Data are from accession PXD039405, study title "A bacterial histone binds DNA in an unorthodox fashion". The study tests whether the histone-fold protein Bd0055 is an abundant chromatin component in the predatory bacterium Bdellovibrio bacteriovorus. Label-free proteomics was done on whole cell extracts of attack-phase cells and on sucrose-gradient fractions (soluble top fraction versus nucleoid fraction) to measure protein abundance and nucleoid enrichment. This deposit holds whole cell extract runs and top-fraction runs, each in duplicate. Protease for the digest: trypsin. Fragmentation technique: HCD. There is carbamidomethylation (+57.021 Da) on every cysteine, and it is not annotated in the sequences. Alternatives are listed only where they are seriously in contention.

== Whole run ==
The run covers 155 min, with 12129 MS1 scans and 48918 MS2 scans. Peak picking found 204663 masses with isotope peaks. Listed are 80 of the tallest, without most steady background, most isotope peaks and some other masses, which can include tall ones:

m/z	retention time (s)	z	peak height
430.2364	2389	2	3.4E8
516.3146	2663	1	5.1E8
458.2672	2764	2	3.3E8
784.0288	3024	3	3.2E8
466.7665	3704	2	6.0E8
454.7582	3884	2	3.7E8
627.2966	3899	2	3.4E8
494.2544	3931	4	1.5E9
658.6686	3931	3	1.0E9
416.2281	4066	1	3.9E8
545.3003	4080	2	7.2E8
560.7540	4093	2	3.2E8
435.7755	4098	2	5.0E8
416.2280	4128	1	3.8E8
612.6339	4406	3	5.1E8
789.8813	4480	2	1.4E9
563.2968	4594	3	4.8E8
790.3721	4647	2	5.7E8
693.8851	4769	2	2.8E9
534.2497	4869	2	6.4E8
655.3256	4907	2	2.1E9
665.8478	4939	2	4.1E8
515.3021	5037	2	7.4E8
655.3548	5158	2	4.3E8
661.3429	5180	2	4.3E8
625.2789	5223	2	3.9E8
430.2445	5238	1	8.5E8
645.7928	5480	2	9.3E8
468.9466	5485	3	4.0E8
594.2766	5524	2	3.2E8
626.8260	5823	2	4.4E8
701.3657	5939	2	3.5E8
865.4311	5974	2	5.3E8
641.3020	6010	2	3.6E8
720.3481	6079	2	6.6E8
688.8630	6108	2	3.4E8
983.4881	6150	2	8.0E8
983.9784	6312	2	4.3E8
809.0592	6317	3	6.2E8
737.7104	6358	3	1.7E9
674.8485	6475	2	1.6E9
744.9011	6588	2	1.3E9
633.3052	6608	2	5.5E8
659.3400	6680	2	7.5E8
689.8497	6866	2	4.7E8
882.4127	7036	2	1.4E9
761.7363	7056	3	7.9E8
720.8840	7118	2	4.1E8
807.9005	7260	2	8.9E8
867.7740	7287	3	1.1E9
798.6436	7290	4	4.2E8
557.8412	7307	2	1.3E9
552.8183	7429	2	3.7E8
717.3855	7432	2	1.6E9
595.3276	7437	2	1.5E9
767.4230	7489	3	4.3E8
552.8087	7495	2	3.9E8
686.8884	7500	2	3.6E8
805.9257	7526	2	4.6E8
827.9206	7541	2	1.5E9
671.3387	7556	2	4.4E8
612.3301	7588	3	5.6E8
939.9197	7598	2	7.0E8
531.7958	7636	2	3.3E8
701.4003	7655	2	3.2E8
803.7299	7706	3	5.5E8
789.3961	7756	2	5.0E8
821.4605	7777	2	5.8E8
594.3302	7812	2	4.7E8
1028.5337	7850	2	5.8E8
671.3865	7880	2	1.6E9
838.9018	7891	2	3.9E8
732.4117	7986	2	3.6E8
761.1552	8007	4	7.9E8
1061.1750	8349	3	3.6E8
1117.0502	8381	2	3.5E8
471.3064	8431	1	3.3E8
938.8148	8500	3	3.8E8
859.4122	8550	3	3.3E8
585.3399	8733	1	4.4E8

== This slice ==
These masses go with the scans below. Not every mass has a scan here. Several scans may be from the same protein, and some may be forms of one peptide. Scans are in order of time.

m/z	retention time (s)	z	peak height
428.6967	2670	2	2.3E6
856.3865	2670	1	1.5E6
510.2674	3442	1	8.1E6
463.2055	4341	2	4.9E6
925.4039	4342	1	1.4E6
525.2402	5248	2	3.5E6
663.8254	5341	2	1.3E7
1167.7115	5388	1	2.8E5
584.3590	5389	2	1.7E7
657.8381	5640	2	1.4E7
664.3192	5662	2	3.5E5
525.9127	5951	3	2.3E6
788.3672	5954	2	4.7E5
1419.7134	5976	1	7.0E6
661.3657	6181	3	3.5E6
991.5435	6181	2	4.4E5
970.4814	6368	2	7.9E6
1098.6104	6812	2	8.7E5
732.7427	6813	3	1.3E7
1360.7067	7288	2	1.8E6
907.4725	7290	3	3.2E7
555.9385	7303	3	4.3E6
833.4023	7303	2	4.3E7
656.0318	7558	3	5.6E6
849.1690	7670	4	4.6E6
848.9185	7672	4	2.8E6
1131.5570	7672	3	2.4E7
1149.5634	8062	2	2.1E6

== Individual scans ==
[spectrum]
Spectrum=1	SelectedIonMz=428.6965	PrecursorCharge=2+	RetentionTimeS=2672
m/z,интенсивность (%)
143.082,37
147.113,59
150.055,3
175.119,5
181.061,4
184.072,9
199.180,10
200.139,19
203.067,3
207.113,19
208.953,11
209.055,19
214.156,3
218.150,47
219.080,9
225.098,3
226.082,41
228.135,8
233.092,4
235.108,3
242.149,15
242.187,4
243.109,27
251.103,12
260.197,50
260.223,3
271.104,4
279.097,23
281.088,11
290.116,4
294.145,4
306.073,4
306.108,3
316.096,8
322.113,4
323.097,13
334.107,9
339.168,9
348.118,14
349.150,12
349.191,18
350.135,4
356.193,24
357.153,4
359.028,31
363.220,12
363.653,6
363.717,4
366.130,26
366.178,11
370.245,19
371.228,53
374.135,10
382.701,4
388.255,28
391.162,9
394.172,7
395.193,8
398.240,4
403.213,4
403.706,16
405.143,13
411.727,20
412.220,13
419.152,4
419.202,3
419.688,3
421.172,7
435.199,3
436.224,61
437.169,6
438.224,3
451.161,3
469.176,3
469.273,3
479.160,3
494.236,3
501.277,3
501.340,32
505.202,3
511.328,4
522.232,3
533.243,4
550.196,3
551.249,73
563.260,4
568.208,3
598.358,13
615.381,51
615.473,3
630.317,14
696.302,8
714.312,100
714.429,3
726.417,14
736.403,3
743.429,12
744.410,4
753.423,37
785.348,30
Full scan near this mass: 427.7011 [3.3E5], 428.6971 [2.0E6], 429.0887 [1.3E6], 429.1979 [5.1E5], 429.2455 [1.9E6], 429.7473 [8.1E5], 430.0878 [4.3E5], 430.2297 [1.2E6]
Identified fragments:
147.113,y1 +K
218.150,y2 +A
349.191,y3 +M
436.224,y4 +S
551.249,y5 +D
714.312,y6 +Y
785.348,y7 +A
143.082,b2 +AA
421.172,b4 +YD
200.139,y2-18
533.243,y5-18
696.302,y6-18
349.150,y6-17^2+
419.688,prec-18^2+
290.116,internal-SMA
316.096,internal-DSM-18
334.107,internal-DSM
348.118,internal-YDS-18
350.135,internal-AYD
366.130,internal-YDS
405.143,internal-DSMA
437.169,internal-AYDS
Top candidate: AAYDSMAK (almost certain, 99%)
From: Urocanate hydratase (hutU, Q6MJM2)

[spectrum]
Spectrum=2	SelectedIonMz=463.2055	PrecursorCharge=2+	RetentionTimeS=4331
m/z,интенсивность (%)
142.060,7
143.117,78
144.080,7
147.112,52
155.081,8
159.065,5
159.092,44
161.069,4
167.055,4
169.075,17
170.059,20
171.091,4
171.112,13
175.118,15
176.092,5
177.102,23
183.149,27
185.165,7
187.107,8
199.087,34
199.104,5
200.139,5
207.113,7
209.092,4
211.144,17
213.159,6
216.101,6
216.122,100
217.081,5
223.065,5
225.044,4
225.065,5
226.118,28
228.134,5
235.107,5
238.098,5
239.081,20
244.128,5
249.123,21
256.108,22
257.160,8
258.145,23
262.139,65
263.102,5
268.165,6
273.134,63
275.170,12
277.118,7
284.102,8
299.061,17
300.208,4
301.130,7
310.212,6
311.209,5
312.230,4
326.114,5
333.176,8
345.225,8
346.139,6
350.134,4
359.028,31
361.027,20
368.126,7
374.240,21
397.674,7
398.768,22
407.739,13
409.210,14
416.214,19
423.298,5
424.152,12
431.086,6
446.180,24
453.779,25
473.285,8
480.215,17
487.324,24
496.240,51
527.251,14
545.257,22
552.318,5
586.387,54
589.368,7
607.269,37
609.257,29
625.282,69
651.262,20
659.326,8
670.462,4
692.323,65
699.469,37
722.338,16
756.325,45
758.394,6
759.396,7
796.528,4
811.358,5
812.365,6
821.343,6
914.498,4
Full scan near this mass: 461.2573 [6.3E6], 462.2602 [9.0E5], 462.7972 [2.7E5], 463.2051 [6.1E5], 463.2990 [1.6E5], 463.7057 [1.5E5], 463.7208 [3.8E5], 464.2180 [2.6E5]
Identified fragments:
147.112,y1 +K
262.139,y2 +D
409.210,y3 +F
496.240,y4 +S
625.282,y5 +E
811.358,y6 +W
301.130,b2 +NW
244.128,y2-18
607.269,y5-18
397.674,y6-17^2+
284.102,b2-17
273.134,a2
350.134,internal-SFD
159.092,imm(W)
Top candidate: NWESFDK (almost certain, 99%)
From: Urocanate hydratase (hutU, Q6MJM2)
Likely co-fragmented peptide: AGPLVIVQK (2+), giving b3 226.118, y2 275.170, y3 374.240, y4 487.324, y7 796.528

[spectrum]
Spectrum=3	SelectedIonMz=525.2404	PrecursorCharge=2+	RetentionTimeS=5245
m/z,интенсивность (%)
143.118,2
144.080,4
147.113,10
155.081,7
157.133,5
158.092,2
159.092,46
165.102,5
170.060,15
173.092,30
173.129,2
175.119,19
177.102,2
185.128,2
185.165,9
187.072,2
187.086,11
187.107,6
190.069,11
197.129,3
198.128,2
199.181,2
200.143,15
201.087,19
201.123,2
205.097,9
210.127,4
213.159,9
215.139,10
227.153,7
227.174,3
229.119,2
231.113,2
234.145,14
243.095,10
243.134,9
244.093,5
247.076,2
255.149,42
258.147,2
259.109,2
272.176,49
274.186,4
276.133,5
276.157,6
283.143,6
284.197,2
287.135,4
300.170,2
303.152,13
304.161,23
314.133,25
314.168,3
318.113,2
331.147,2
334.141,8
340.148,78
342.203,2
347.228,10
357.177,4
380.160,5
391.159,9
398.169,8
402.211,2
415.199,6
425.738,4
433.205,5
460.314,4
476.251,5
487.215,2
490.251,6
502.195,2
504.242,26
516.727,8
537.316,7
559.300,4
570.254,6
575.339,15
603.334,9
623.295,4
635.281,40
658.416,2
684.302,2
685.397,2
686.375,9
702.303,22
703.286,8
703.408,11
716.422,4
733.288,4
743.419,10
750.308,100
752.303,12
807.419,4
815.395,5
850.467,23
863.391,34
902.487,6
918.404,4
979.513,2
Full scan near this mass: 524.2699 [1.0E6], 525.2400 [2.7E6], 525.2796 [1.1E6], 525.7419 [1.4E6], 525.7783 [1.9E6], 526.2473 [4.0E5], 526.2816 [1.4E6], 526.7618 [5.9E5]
Identified fragments:
175.119,y1 +R
304.161,y2 +E
433.205,y3 +E
504.242,y4 +A
635.281,y5 +M
750.308,y6 +D
863.391,y7 +L
300.170,b2 +WL
415.199,b3 +D
158.092,y1-17
287.135,y2-17
487.215,y4-17
733.288,y6-17
272.176,a2
516.727,prec-17^2+
318.113,internal-DMA
159.092,imm(W)
Top candidate: WLDMAEER (almost certain, 99%)
From: Urocanate hydratase (hutU, Q6MJM2)
Likely co-fragmented peptide: AEFQDIISK (2+), giving y1 147.113, b2 201.087, y2 234.145, y3 347.228, y4 460.314, y5 575.339, y7 850.467, y8 979.513

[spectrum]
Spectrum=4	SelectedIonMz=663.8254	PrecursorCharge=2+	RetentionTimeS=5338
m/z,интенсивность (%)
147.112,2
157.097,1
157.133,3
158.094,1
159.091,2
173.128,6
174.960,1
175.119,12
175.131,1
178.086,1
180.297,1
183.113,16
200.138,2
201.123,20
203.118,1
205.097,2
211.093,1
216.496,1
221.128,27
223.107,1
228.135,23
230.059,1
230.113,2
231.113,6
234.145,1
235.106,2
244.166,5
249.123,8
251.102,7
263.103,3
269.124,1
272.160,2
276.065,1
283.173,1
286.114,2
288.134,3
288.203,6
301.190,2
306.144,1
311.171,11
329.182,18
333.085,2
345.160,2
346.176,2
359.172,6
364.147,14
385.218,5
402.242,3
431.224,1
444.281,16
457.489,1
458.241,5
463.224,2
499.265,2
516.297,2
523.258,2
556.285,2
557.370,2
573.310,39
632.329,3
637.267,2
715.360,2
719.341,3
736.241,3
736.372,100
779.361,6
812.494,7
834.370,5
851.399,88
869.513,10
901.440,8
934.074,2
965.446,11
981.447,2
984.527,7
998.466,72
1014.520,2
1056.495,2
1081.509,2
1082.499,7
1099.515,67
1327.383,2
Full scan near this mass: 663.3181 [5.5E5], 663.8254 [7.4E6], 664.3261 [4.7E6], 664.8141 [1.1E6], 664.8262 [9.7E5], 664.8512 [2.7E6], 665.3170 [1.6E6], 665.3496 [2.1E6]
Identified fragments:
175.119,y1 +R
288.203,y2 +L
402.242,y3 +N
573.310,y5 +GN
736.372,y6 +Y
851.399,y7 +D
998.466,y8 +F
1099.515,y9 +T
228.135,b3 +GAV
329.182,b4 +T
158.094,y1-17
385.218,y3-17
499.265,y4-17
556.285,y5-17
719.341,y6-17
834.370,y7-17
981.447,y8-17
1081.509,y9-18
1082.499,y9-17
311.171,b4-18
458.241,b5-18
200.138,a3
173.128,internal-VT-28
183.113,internal-VT-18
201.123,internal-VT
221.128,internal-TF-28
231.113,internal-TF-18
235.106,internal-FD-28
249.123,internal-TF
263.103,internal-FD
272.160,internal-AVT
286.114,internal-GNN
364.147,internal-TFD
Top candidate: GAVTFDYGNNLR (almost certain, 99%)
From: Urocanate hydratase (hutU, Q6MJM2)

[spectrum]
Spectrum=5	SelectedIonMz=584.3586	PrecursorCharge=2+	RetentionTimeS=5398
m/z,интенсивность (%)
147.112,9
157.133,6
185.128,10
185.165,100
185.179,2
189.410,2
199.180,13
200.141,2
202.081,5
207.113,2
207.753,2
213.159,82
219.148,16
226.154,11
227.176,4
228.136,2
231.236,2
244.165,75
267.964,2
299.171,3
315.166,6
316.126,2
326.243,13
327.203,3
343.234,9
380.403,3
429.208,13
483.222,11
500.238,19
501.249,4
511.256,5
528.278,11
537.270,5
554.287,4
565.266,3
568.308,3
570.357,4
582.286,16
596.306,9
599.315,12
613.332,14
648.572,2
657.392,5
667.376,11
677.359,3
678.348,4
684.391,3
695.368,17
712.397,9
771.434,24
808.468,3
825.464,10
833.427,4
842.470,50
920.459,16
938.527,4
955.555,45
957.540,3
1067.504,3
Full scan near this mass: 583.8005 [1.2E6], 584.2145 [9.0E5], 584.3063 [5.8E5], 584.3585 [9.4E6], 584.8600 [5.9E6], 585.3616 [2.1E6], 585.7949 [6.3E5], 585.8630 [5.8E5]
Identified fragments:
147.112,y1 +K
244.165,y2 +P
343.234,y3 +V
570.357,y5 +NL
657.392,y6 +S
771.434,y7 +N
842.470,y8 +A
955.555,y9 +L
213.159,b2 +VL
326.243,b3 +L
712.397,b7
226.154,y2-18
938.527,y9-17
695.368,b7-17
185.165,a2
157.133,internal-LA-28
185.128,internal-LA
199.180,internal-LL-28
200.141,internal-NL-28
202.081,internal-NS
227.176,internal-LL
228.136,internal-NL
299.171,internal-LAN
315.166,internal-SNL
316.126,internal-NSN
327.203,internal-NLV
429.208,internal-NSNL
Top candidate: VLLANSNLVPK (almost certain, 99%)
From: Urocanate hydratase (hutU, Q6MJM2)

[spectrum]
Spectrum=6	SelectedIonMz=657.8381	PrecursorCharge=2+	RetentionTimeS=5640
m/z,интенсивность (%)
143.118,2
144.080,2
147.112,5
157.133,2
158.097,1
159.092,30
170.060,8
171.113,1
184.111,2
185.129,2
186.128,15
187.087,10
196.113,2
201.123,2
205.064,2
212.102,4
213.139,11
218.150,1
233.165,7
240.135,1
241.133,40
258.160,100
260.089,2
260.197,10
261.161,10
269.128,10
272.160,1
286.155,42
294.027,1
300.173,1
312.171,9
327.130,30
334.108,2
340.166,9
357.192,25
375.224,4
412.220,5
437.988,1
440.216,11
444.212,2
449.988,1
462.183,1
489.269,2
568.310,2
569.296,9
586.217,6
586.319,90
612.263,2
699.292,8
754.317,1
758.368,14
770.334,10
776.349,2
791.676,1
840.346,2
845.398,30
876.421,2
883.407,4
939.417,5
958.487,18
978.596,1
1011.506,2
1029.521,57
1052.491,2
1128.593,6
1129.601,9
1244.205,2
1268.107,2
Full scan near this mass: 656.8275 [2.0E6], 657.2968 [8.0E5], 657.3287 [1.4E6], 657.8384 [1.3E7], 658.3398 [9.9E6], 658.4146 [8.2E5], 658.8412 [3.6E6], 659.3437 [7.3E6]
Identified fragments:
147.112,y1 +K
260.197,y2 +I
375.224,y3 +D
489.269,y4 +N
586.319,y5 +P
758.368,y7 +GD
845.398,y8 +S
958.487,y9 +L
1029.521,y10 +A
1128.593,y11 +V
286.155,b2 +WV
357.192,b3 +A
568.310,y5-18
569.296,y5-17
1011.506,y10-18
258.160,a2
143.118,internal-VA-28
157.133,internal-AL-28
171.113,internal-VA
185.129,internal-AL
201.123,internal-LS
212.102,internal-PN
260.089,internal-SGD
272.160,internal-ALS
327.130,internal-DPN
440.216,internal-PNDI
159.092,imm(W)
Top candidate: WVALSGDPNDIK (almost certain, 99%)
From: Urocanate hydratase (hutU, Q6MJM2)

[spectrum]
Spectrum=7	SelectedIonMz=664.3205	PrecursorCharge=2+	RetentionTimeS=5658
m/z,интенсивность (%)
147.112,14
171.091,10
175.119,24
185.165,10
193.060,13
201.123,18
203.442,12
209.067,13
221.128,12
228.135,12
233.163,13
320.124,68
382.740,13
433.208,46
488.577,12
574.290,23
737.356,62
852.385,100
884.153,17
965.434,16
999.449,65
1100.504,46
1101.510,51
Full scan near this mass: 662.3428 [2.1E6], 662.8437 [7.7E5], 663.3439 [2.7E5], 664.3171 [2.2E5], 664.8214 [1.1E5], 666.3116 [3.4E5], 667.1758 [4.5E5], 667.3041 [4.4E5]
Against scan 4, this peptide measures about 0.99 Da heavier. The peaks in common include that scan's b3 and y1. Shifted by that mass: scan 4's y5 to 574.290, y6 to 737.356, y7 to 852.385, y8 to 999.449, y9 to 1100.504.
Identified fragments:
175.119,y1 +R
574.290,y5
737.356,y6 +Y
852.385,y7 +D
999.449,y8 +F
1100.504,y9 +T
228.135,b3 +GAV
201.123,internal-VT
1101.510,y9 isotope
Top candidate: GAVTFDYGN[+0.9840]NLR (more likely than not, 65%) or GAVTFDYGNN[+0.9840]LR (less likely, 30%)
From: Urocanate hydratase (hutU, Q6MJM2)

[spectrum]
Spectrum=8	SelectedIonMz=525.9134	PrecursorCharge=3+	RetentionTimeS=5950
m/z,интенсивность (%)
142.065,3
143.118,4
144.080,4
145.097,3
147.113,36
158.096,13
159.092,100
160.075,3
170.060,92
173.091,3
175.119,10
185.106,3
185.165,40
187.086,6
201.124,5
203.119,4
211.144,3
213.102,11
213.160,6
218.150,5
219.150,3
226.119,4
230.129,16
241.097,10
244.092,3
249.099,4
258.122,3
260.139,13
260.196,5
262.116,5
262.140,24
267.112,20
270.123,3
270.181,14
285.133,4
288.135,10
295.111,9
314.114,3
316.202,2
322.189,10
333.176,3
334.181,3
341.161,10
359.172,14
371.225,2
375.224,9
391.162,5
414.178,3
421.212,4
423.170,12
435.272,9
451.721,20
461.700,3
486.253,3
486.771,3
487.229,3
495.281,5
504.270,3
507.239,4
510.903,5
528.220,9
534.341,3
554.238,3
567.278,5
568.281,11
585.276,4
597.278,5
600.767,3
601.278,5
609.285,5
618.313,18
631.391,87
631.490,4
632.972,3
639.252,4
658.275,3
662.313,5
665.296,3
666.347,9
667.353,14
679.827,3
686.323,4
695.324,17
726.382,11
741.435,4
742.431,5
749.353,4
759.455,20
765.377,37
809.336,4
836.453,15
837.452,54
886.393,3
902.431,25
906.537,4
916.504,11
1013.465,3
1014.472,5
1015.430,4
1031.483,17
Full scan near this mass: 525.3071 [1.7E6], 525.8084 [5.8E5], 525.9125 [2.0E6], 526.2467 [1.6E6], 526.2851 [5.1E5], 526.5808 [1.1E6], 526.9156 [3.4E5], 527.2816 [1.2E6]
Identified fragments:
147.113,y1 +K
262.140,y2 +D
375.224,y3 +L
504.270,y4 +E
618.313,y5 +N
765.377,y6 +F
902.431,y7 +H
451.721,y7^2+
1031.483,y8 +E
609.285,y9^2+ +W
695.324,y11^2+ +AT
258.122,b2 +WA
359.172,b3 +T
486.253,y4-18
601.278,y5-17
1013.465,y8-18
1014.472,y8-17
507.239,y8-18^2+
600.767,y9-17^2+
686.323,y11-18^2+
341.161,b3-18
528.220,b8-17^2+
230.129,a2
391.162,internal-FNE
414.178,internal-EHF
554.238,internal-TWEH
159.092,imm(W)
Top candidate: WATWEHFNELDK (almost certain, 99%)
From: Urocanate hydratase (hutU, Q6MJM2)

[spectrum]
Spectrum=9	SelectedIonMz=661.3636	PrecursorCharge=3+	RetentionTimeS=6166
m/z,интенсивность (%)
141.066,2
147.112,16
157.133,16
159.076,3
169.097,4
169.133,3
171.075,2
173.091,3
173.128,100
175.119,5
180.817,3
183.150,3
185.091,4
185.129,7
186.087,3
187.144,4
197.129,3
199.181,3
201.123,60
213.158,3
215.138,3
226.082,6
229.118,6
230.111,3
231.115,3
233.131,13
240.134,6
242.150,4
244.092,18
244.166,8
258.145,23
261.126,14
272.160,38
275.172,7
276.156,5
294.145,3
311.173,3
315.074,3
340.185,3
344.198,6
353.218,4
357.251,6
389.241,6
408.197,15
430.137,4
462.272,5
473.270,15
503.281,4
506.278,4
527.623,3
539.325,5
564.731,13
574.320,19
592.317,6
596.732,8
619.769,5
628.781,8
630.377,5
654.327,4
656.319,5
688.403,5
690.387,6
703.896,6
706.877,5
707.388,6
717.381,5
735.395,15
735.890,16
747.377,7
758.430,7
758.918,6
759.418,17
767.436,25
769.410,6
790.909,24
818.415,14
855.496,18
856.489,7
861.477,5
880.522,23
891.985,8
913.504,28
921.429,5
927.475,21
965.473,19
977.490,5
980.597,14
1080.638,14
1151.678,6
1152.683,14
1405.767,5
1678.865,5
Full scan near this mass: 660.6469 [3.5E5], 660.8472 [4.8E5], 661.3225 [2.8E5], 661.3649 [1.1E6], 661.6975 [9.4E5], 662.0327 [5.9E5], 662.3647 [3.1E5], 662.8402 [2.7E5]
Identified fragments:
147.112,y1 +K
276.156,y2 +E
389.241,y3 +I
630.377,y5 +QL
767.436,y6 +H
880.522,y7 +I
1080.638,y9 +TV
1151.678,y10 +A
706.877,y12^2+ +NM[+15.9949]
735.395,y13^2+ +G
201.123,b2 +SI
272.160,b3 +A
258.145,y2-18
790.909,y14-17^2+
173.128,a2
244.166,a3
157.133,internal-IA-28
173.091,internal-AT
185.129,internal-IA
186.087,internal-QG
213.158,internal-VI
242.150,internal-LQ
735.890,y13^2+ isotope
Top candidate: SIALQGNM[+15.9949]ATVIHQLIEK (almost certain, 99%)
From: Urocanate hydratase (hutU, Q6MJM2)

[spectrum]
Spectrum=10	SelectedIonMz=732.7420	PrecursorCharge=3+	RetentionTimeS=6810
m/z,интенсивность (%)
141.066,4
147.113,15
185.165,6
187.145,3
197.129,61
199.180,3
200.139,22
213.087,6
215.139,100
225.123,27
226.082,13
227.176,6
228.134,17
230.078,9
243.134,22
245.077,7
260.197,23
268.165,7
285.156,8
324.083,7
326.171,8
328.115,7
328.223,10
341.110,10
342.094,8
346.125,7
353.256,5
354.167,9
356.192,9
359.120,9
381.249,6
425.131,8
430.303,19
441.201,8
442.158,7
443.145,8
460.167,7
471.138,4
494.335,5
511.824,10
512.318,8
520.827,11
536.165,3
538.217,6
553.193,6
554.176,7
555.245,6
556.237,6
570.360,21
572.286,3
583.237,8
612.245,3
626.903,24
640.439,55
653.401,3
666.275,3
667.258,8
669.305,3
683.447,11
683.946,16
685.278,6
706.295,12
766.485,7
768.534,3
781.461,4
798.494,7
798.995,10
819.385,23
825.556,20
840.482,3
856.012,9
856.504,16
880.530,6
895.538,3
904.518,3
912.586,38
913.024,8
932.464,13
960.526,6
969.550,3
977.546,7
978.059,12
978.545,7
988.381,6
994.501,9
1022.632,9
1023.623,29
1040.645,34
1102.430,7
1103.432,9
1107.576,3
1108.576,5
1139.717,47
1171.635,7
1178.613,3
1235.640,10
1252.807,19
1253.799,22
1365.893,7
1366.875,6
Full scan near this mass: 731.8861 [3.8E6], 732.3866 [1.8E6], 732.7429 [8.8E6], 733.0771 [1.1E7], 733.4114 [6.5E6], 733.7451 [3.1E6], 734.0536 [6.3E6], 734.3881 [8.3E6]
Identified fragments:
147.113,y1 +K
260.197,y2 +L
187.145,y3^2+ +I
430.303,y4 +G
640.439,y6 +PI
768.534,y7 +K
825.556,y8 +G
912.586,y9 +S
1040.645,y10 +Q
520.827,y10^2+
1139.717,y11 +V
570.360,y11^2+
1252.807,y12 +L
626.903,y12^2+
1365.893,y13 +L
683.447,y13^2+
798.494,y15^2+ +ET
856.012,y16^2+ +D
913.024,y17^2+ +N
977.546,y18^2+ +E
243.134,b2 +EL
1022.632,y10-18
1023.623,y10-17
511.824,y10-18^2+
512.318,y10-17^2+
904.518,y17-17^2+
225.123,b2-18
354.167,b3-18
583.237,b5-18
215.139,a2
199.180,internal-LL-28
200.139,internal-VQ-28
227.176,internal-LL
228.134,internal-VQ
230.078,internal-ND
245.077,internal-DE
268.165,internal-PIG
328.115,internal-DET-18
328.223,internal-TLL
341.110,internal-END-18
346.125,internal-DET
359.120,internal-END
381.249,internal-PIGI
460.167,internal-NDET
494.335,internal-PIGIL
683.946,y13^2+ isotope
798.995,y15^2+ isotope
Top candidate: ELENDETLLVQSGKPIGILK (almost certain, 99%)
From: Urocanate hydratase (hutU, Q6MJM2)

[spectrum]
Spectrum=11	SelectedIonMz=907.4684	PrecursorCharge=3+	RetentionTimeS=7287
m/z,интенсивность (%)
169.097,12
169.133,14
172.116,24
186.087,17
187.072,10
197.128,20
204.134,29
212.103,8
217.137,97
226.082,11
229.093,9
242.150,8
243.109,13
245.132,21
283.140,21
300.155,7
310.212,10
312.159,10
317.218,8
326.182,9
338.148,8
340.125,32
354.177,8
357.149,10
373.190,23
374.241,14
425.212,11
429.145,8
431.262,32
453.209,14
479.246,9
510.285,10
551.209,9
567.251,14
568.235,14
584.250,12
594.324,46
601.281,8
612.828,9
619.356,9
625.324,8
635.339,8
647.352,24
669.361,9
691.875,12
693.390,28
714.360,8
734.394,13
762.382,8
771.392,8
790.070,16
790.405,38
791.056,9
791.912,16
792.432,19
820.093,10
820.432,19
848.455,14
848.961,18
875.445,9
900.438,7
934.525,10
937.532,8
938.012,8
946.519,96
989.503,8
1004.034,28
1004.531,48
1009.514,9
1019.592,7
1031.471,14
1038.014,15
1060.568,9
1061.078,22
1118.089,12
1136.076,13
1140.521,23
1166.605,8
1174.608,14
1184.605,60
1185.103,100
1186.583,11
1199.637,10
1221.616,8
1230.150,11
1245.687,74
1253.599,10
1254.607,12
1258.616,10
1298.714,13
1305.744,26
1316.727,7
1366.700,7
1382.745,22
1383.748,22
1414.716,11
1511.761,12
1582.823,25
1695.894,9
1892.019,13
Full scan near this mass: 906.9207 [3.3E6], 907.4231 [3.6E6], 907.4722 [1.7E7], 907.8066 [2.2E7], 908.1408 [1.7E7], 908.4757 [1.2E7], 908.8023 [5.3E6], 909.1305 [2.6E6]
Identified fragments:
204.134,y2 +GK
317.218,y3 +I
374.241,y4 +G
431.262,y5 +G
594.324,y6 +Y
693.390,y7 +V
1019.592,y10 +NLV
1245.687,y12 +PE
1382.745,y13 +H
691.875,y13^2+
1582.823,y15 +AE
791.912,y15^2+
1695.894,y16 +I
848.455,y16^2+
1892.019,y18 +PV
946.519,y18^2+
1004.034,y19^2+ +D
1060.568,y20^2+ +L
1174.608,y22^2+ +NN
245.132,b2 +MI
373.190,b3 +Q
601.281,b5 +NN
714.360,b6 +L
938.012,y18-17^2+
584.250,b5-17
217.137,a2
310.212,internal-PVI
338.148,internal-AEH
357.149,internal-QNN
647.352,internal-PVIAEH
848.961,y16^2+ isotope
1004.531,y19^2+ isotope
1061.078,y20^2+ isotope
1383.748,y13 isotope
Top candidate: MIQNNLDPVIAEHPENLVVYGGIGK (highly likely, 90%)
From: Urocanate hydratase (hutU, Q6MJM2)

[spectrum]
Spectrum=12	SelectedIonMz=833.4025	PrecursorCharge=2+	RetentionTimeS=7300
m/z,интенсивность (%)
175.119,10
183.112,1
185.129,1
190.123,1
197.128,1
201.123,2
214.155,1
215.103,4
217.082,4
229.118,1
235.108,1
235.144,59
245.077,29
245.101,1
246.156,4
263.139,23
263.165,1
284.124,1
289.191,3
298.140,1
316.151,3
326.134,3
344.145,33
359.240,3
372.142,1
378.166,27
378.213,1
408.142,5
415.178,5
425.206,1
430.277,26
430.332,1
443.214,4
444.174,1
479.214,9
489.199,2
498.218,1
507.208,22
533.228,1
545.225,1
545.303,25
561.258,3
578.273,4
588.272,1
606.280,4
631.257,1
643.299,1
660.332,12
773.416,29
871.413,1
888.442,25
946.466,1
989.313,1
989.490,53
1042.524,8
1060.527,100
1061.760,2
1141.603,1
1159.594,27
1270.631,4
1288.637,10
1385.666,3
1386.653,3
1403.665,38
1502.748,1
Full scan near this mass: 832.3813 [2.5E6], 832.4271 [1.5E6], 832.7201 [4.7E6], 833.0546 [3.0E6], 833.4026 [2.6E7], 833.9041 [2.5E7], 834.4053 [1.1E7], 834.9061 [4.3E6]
Identified fragments:
175.119,y1 +R
246.156,y2 +A
359.240,y3 +L
430.277,y4 +A
545.303,y5 +D
660.332,y6 +D
773.416,y7 +L
888.442,y8 +D
989.490,y9 +T
1060.527,y10 +A
1159.594,y11 +V
1288.637,y12 +E
1403.665,y13 +D
263.139,b2 +YV
378.166,b3 +D
507.208,b4 +E
606.280,b5 +V
643.299,y6-17
871.413,y8-17
1042.524,y10-18
1270.631,y12-18
1385.666,y13-18
489.199,b4-18
588.272,b5-18
235.144,a2
479.214,a4
185.129,internal-AL
201.123,internal-EV-28
215.103,internal-VD
217.082,internal-TD
229.118,internal-EV
245.077,internal-DE
326.134,internal-VDE-18
344.145,internal-VDE
443.214,internal-VDEV
Top candidate: YVDEVATDLDDALAR (almost certain, 99%)
From: Urocanate hydratase (hutU, Q6MJM2)

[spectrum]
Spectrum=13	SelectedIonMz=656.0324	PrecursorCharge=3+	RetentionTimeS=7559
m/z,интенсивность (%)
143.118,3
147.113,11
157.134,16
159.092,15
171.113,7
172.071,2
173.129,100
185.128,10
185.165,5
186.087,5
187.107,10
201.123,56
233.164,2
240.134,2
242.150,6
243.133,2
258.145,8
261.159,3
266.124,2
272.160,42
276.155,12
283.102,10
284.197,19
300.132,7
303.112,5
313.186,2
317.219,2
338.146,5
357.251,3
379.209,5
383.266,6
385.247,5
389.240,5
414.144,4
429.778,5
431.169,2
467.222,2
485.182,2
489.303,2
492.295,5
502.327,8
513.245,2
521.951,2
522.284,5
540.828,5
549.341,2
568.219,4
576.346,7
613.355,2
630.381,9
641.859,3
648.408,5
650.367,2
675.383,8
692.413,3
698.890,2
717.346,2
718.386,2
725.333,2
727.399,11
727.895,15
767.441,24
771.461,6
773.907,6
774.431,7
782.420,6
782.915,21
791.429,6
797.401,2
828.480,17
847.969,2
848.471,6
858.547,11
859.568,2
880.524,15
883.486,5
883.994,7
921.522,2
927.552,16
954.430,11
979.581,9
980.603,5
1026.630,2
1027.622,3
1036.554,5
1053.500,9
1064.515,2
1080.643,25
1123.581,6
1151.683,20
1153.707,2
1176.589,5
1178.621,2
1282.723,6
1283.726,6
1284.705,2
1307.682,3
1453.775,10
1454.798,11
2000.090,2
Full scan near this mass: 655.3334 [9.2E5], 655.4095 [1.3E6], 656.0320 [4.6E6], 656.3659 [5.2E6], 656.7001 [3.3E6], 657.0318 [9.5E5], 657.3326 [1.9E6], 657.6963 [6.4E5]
Compared with scan 9, the neutral mass is about 15.99 Da lighter. Recurring here: scan 9's y1, y2, y3, y5, y6, y7, y9 and y10. Shifted by that mass, divided by the ion's charge: that scan's y12^2+ to 698.890, y13^2+ to 727.399.
Identified fragments:
147.113,y1 +K
276.155,y2 +E
389.240,y3 +I
502.327,y4 +L
630.381,y5 +Q
767.441,y6 +H
880.524,y7 +I
979.581,y8 +V
1080.643,y9 +T
540.828,y9^2+
1151.683,y10 +A
576.346,y10^2+
1282.723,y11 +M
641.859,y11^2+
698.890,y12^2+ +N
1453.775,y13 +G
727.399,y13^2+
791.429,y14^2+ +Q
847.969,y15^2+ +L
883.486,y16^2+ +A
201.123,b2 +SI
272.160,b3 +A
385.247,b4 +L
258.145,y2-18
613.355,y5-17
718.386,y13-18^2+
782.420,y14-18^2+
782.915,y14-17^2+
797.401,b8-18
173.129,a2
357.251,a4
650.367,prec-17^3+
157.134,internal-IA-28
172.071,internal-GN
185.128,internal-IA
186.087,internal-QG
242.150,internal-LQ
243.133,internal-IE
266.124,internal-HQ
300.132,internal-QGN
303.112,internal-GNM
313.186,internal-ALQ
379.209,internal-IHQ
431.169,internal-QGNM
492.295,internal-IHQL
727.895,y13^2+ isotope
883.994,y16^2+ isotope
1283.726,y11 isotope
Top candidate: SIALQGNMATVIHQLIEK (almost certain, 99%)
From: Urocanate hydratase (hutU, Q6MJM2)
Likely co-fragmented peptide: GLLVVGPELLATK (2+), giving b2 171.113, b3 284.197, b4 383.266, y7 771.461, y8 828.480, y9 927.552

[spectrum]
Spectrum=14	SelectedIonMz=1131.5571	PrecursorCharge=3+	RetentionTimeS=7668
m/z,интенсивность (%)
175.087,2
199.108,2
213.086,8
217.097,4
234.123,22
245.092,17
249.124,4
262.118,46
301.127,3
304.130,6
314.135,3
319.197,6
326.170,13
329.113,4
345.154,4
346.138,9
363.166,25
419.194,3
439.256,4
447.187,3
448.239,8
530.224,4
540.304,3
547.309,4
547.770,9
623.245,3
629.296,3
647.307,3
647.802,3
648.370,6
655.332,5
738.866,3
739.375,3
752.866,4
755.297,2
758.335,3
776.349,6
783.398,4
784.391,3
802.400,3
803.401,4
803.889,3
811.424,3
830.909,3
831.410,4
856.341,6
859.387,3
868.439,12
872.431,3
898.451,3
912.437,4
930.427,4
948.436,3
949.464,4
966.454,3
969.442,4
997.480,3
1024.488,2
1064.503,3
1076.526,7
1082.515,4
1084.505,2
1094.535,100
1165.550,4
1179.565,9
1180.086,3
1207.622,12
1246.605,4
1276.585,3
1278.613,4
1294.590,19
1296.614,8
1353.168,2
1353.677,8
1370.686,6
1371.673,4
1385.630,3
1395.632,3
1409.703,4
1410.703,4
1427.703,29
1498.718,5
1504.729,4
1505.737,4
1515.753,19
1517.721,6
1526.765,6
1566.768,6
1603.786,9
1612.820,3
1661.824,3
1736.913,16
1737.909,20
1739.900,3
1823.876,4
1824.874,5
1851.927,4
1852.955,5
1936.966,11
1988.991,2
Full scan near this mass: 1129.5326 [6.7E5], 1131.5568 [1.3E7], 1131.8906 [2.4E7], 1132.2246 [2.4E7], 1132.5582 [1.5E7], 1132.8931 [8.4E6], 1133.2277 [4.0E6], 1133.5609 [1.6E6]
Identified fragments:
319.197,y3 +TAK
448.239,y4 +E
547.309,y5 +V
811.424,y7 +YT
868.439,y8 +G
997.480,y9 +E
1094.535,y10 +P
547.770,y10^2+
1207.622,y11 +I
1370.686,y12 +Y
1427.703,y13 +G
1526.765,y14 +V
1736.913,y16 +PL
1851.927,y17 +D
1988.991,y18 +H
1296.614,y24^2+
1353.168,y25^2+ +L
1409.703,y26^2+ +L
1515.753,y28^2+ +PD
262.118,b2 +NF
363.166,b3 +T
1246.605,b11
1076.526,y10-18
1180.086,y22-17^2+
245.092,b2-17
345.154,b3-18
346.138,b3-17
783.398,b7-18
784.391,b7-17
1084.505,b20-18^2+
234.123,a2
199.108,internal-TP
213.086,internal-PD
249.124,internal-FT
314.135,internal-TPD
326.170,internal-PDL
439.256,internal-PDLL
447.187,internal-PEGY
540.304,internal-PDLLT
647.307,internal-PEGYTV
655.332,internal-PDLLTD
1737.909,y16 isotope
Top candidate: NFTPDLLTDQTSAHDPLVGYIPEGYTVETAK (almost certain, 99%)
From: Urocanate hydratase (hutU, Q6MJM2)

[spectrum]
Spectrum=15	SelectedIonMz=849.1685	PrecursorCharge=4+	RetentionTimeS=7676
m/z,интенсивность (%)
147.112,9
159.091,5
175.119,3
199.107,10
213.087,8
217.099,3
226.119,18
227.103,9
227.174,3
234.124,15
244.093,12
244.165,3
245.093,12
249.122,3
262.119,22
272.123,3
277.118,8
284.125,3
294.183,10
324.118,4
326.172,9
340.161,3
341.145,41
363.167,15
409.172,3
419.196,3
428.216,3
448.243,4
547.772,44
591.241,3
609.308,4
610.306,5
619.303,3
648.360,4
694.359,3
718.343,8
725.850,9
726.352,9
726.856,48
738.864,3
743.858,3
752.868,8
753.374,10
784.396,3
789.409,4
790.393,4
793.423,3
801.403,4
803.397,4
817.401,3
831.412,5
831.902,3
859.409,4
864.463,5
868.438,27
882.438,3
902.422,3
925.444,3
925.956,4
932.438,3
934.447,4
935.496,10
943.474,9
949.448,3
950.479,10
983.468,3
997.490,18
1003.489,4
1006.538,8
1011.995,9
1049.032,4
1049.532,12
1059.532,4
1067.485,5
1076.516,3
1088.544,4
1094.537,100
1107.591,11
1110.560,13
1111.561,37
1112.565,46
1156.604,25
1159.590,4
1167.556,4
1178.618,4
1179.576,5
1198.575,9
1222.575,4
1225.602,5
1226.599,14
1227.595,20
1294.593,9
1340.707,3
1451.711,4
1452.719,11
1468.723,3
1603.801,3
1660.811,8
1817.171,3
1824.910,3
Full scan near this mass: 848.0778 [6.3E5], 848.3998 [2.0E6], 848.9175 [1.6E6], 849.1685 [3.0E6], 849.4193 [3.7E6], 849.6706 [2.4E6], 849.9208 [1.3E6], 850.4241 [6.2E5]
Identified fragments:
147.112,y1 +K
448.243,y4 +ETA
648.360,y6 +TV
868.438,y8 +GY
997.490,y9 +E
1094.537,y10 +P
547.772,y10^2+
262.119,b2 +NF
363.167,b3 +T
801.403,b7
983.468,b18^2+
1011.995,b19^2+ +G
1198.575,b22^2+ +YIP
793.423,y7-18
1076.516,y10-18
1179.576,y22-18^2+
245.093,b2-17
784.396,b7-17
925.444,b17-17^2+
1003.489,b19-17^2+
234.124,a2
284.125,internal-PEG
326.172,internal-PDL
Top candidate: NFTPDLLTDQTSAHDPLVGYIPEGYTVETAK isolated at M+1 (highly likely, 90%)
From: Urocanate hydratase (hutU, Q6MJM2)

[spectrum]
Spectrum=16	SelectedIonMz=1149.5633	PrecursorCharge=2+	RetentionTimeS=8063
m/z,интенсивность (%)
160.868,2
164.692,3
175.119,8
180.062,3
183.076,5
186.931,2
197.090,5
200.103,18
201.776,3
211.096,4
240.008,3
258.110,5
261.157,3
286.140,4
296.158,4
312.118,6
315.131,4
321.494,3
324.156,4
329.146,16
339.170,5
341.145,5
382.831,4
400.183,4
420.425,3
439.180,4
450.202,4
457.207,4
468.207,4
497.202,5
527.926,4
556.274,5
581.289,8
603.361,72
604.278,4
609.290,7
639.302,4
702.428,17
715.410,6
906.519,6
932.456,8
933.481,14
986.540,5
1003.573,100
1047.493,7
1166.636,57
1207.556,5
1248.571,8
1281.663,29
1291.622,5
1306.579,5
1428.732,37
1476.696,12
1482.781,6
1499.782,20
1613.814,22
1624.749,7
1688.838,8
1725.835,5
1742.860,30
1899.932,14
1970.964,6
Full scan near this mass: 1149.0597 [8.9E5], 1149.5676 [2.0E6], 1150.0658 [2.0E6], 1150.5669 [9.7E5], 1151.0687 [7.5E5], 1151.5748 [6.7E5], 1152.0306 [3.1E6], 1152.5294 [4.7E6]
Identified fragments:
175.119,y1 +R
603.361,y5
702.428,y6 +V
906.519,y8 +GF
1003.573,y9 +P
1166.636,y10 +Y
1281.663,y11 +D
1428.732,y12 +F
1499.782,y13 +A
1613.814,y14 +N
1742.860,y15 +E
200.103,b2 +AQ
329.146,b3 +E
400.183,b4 +A
457.207,b5 +G
556.274,b6 +V
986.540,y9-17
1725.835,y15-17
183.076,b2-17
312.118,b3-17
258.110,internal-QE
261.157,internal-FI
286.140,internal-GVE
315.131,internal-ENA
497.202,internal-AFDY
Top candidate: AQEAGVENAFDYPGFVPAFIR (almost certain, 99%)
From: Urocanate hydratase (hutU, Q6MJM2)

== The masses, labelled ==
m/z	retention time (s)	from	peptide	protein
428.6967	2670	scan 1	AAYDSMAK	hutU
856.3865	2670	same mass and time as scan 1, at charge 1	AAYDSMAK	hutU
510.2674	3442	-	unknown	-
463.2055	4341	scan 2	NWESFDK	hutU
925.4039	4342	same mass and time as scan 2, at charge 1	NWESFDK	hutU
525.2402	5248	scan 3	WLDMAEER	hutU
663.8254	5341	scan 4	GAVTFDYGNNLR	hutU
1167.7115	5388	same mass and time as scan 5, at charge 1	VLLANSNLVPK	hutU
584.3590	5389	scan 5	VLLANSNLVPK	hutU
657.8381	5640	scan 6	WVALSGDPNDIK	hutU
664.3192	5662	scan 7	GAVTFDYGN[+0.9840]NLR (site uncertain)	hutU
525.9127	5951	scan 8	WATWEHFNELDK	hutU
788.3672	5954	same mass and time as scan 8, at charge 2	WATWEHFNELDK	hutU
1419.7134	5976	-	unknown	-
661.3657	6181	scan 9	SIALQGNM[+15.9949]ATVIHQLIEK	hutU
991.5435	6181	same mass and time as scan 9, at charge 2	SIALQGNM[+15.9949]ATVIHQLIEK	hutU
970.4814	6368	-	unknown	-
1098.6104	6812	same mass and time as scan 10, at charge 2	ELENDETLLVQSGKPIGILK	hutU
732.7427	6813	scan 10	ELENDETLLVQSGKPIGILK	hutU
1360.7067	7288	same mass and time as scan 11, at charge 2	MIQNNLDPVIAEHPENLVVYGGIGK	hutU
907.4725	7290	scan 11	MIQNNLDPVIAEHPENLVVYGGIGK	hutU
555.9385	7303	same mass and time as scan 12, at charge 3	YVDEVATDLDDALAR	hutU
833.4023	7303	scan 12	YVDEVATDLDDALAR	hutU
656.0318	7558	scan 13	SIALQGNMATVIHQLIEK	hutU
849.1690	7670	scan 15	NFTPDLLTDQTSAHDPLVGYIPEGYTVETAK isolated at M+1	hutU
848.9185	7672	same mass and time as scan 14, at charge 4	NFTPDLLTDQTSAHDPLVGYIPEGYTVETAK	hutU
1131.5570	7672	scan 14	NFTPDLLTDQTSAHDPLVGYIPEGYTVETAK	hutU
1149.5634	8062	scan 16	AQEAGVENAFDYPGFVPAFIR	hutU

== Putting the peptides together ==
- Scans 1, 2, 3, 4, 5, 6, 7, 8, 9, 10, 11, 12, 13, 14, 15 and 16: 13 peptides of Urocanate hydratase (hutU, Q6MJM2). These scans cover residues 30-54, 58-64, 71-90, 98-120, 208-222, 234-282, 295-302, 314-325, 328-348, 360-371 and 390-397 of its 552 residues.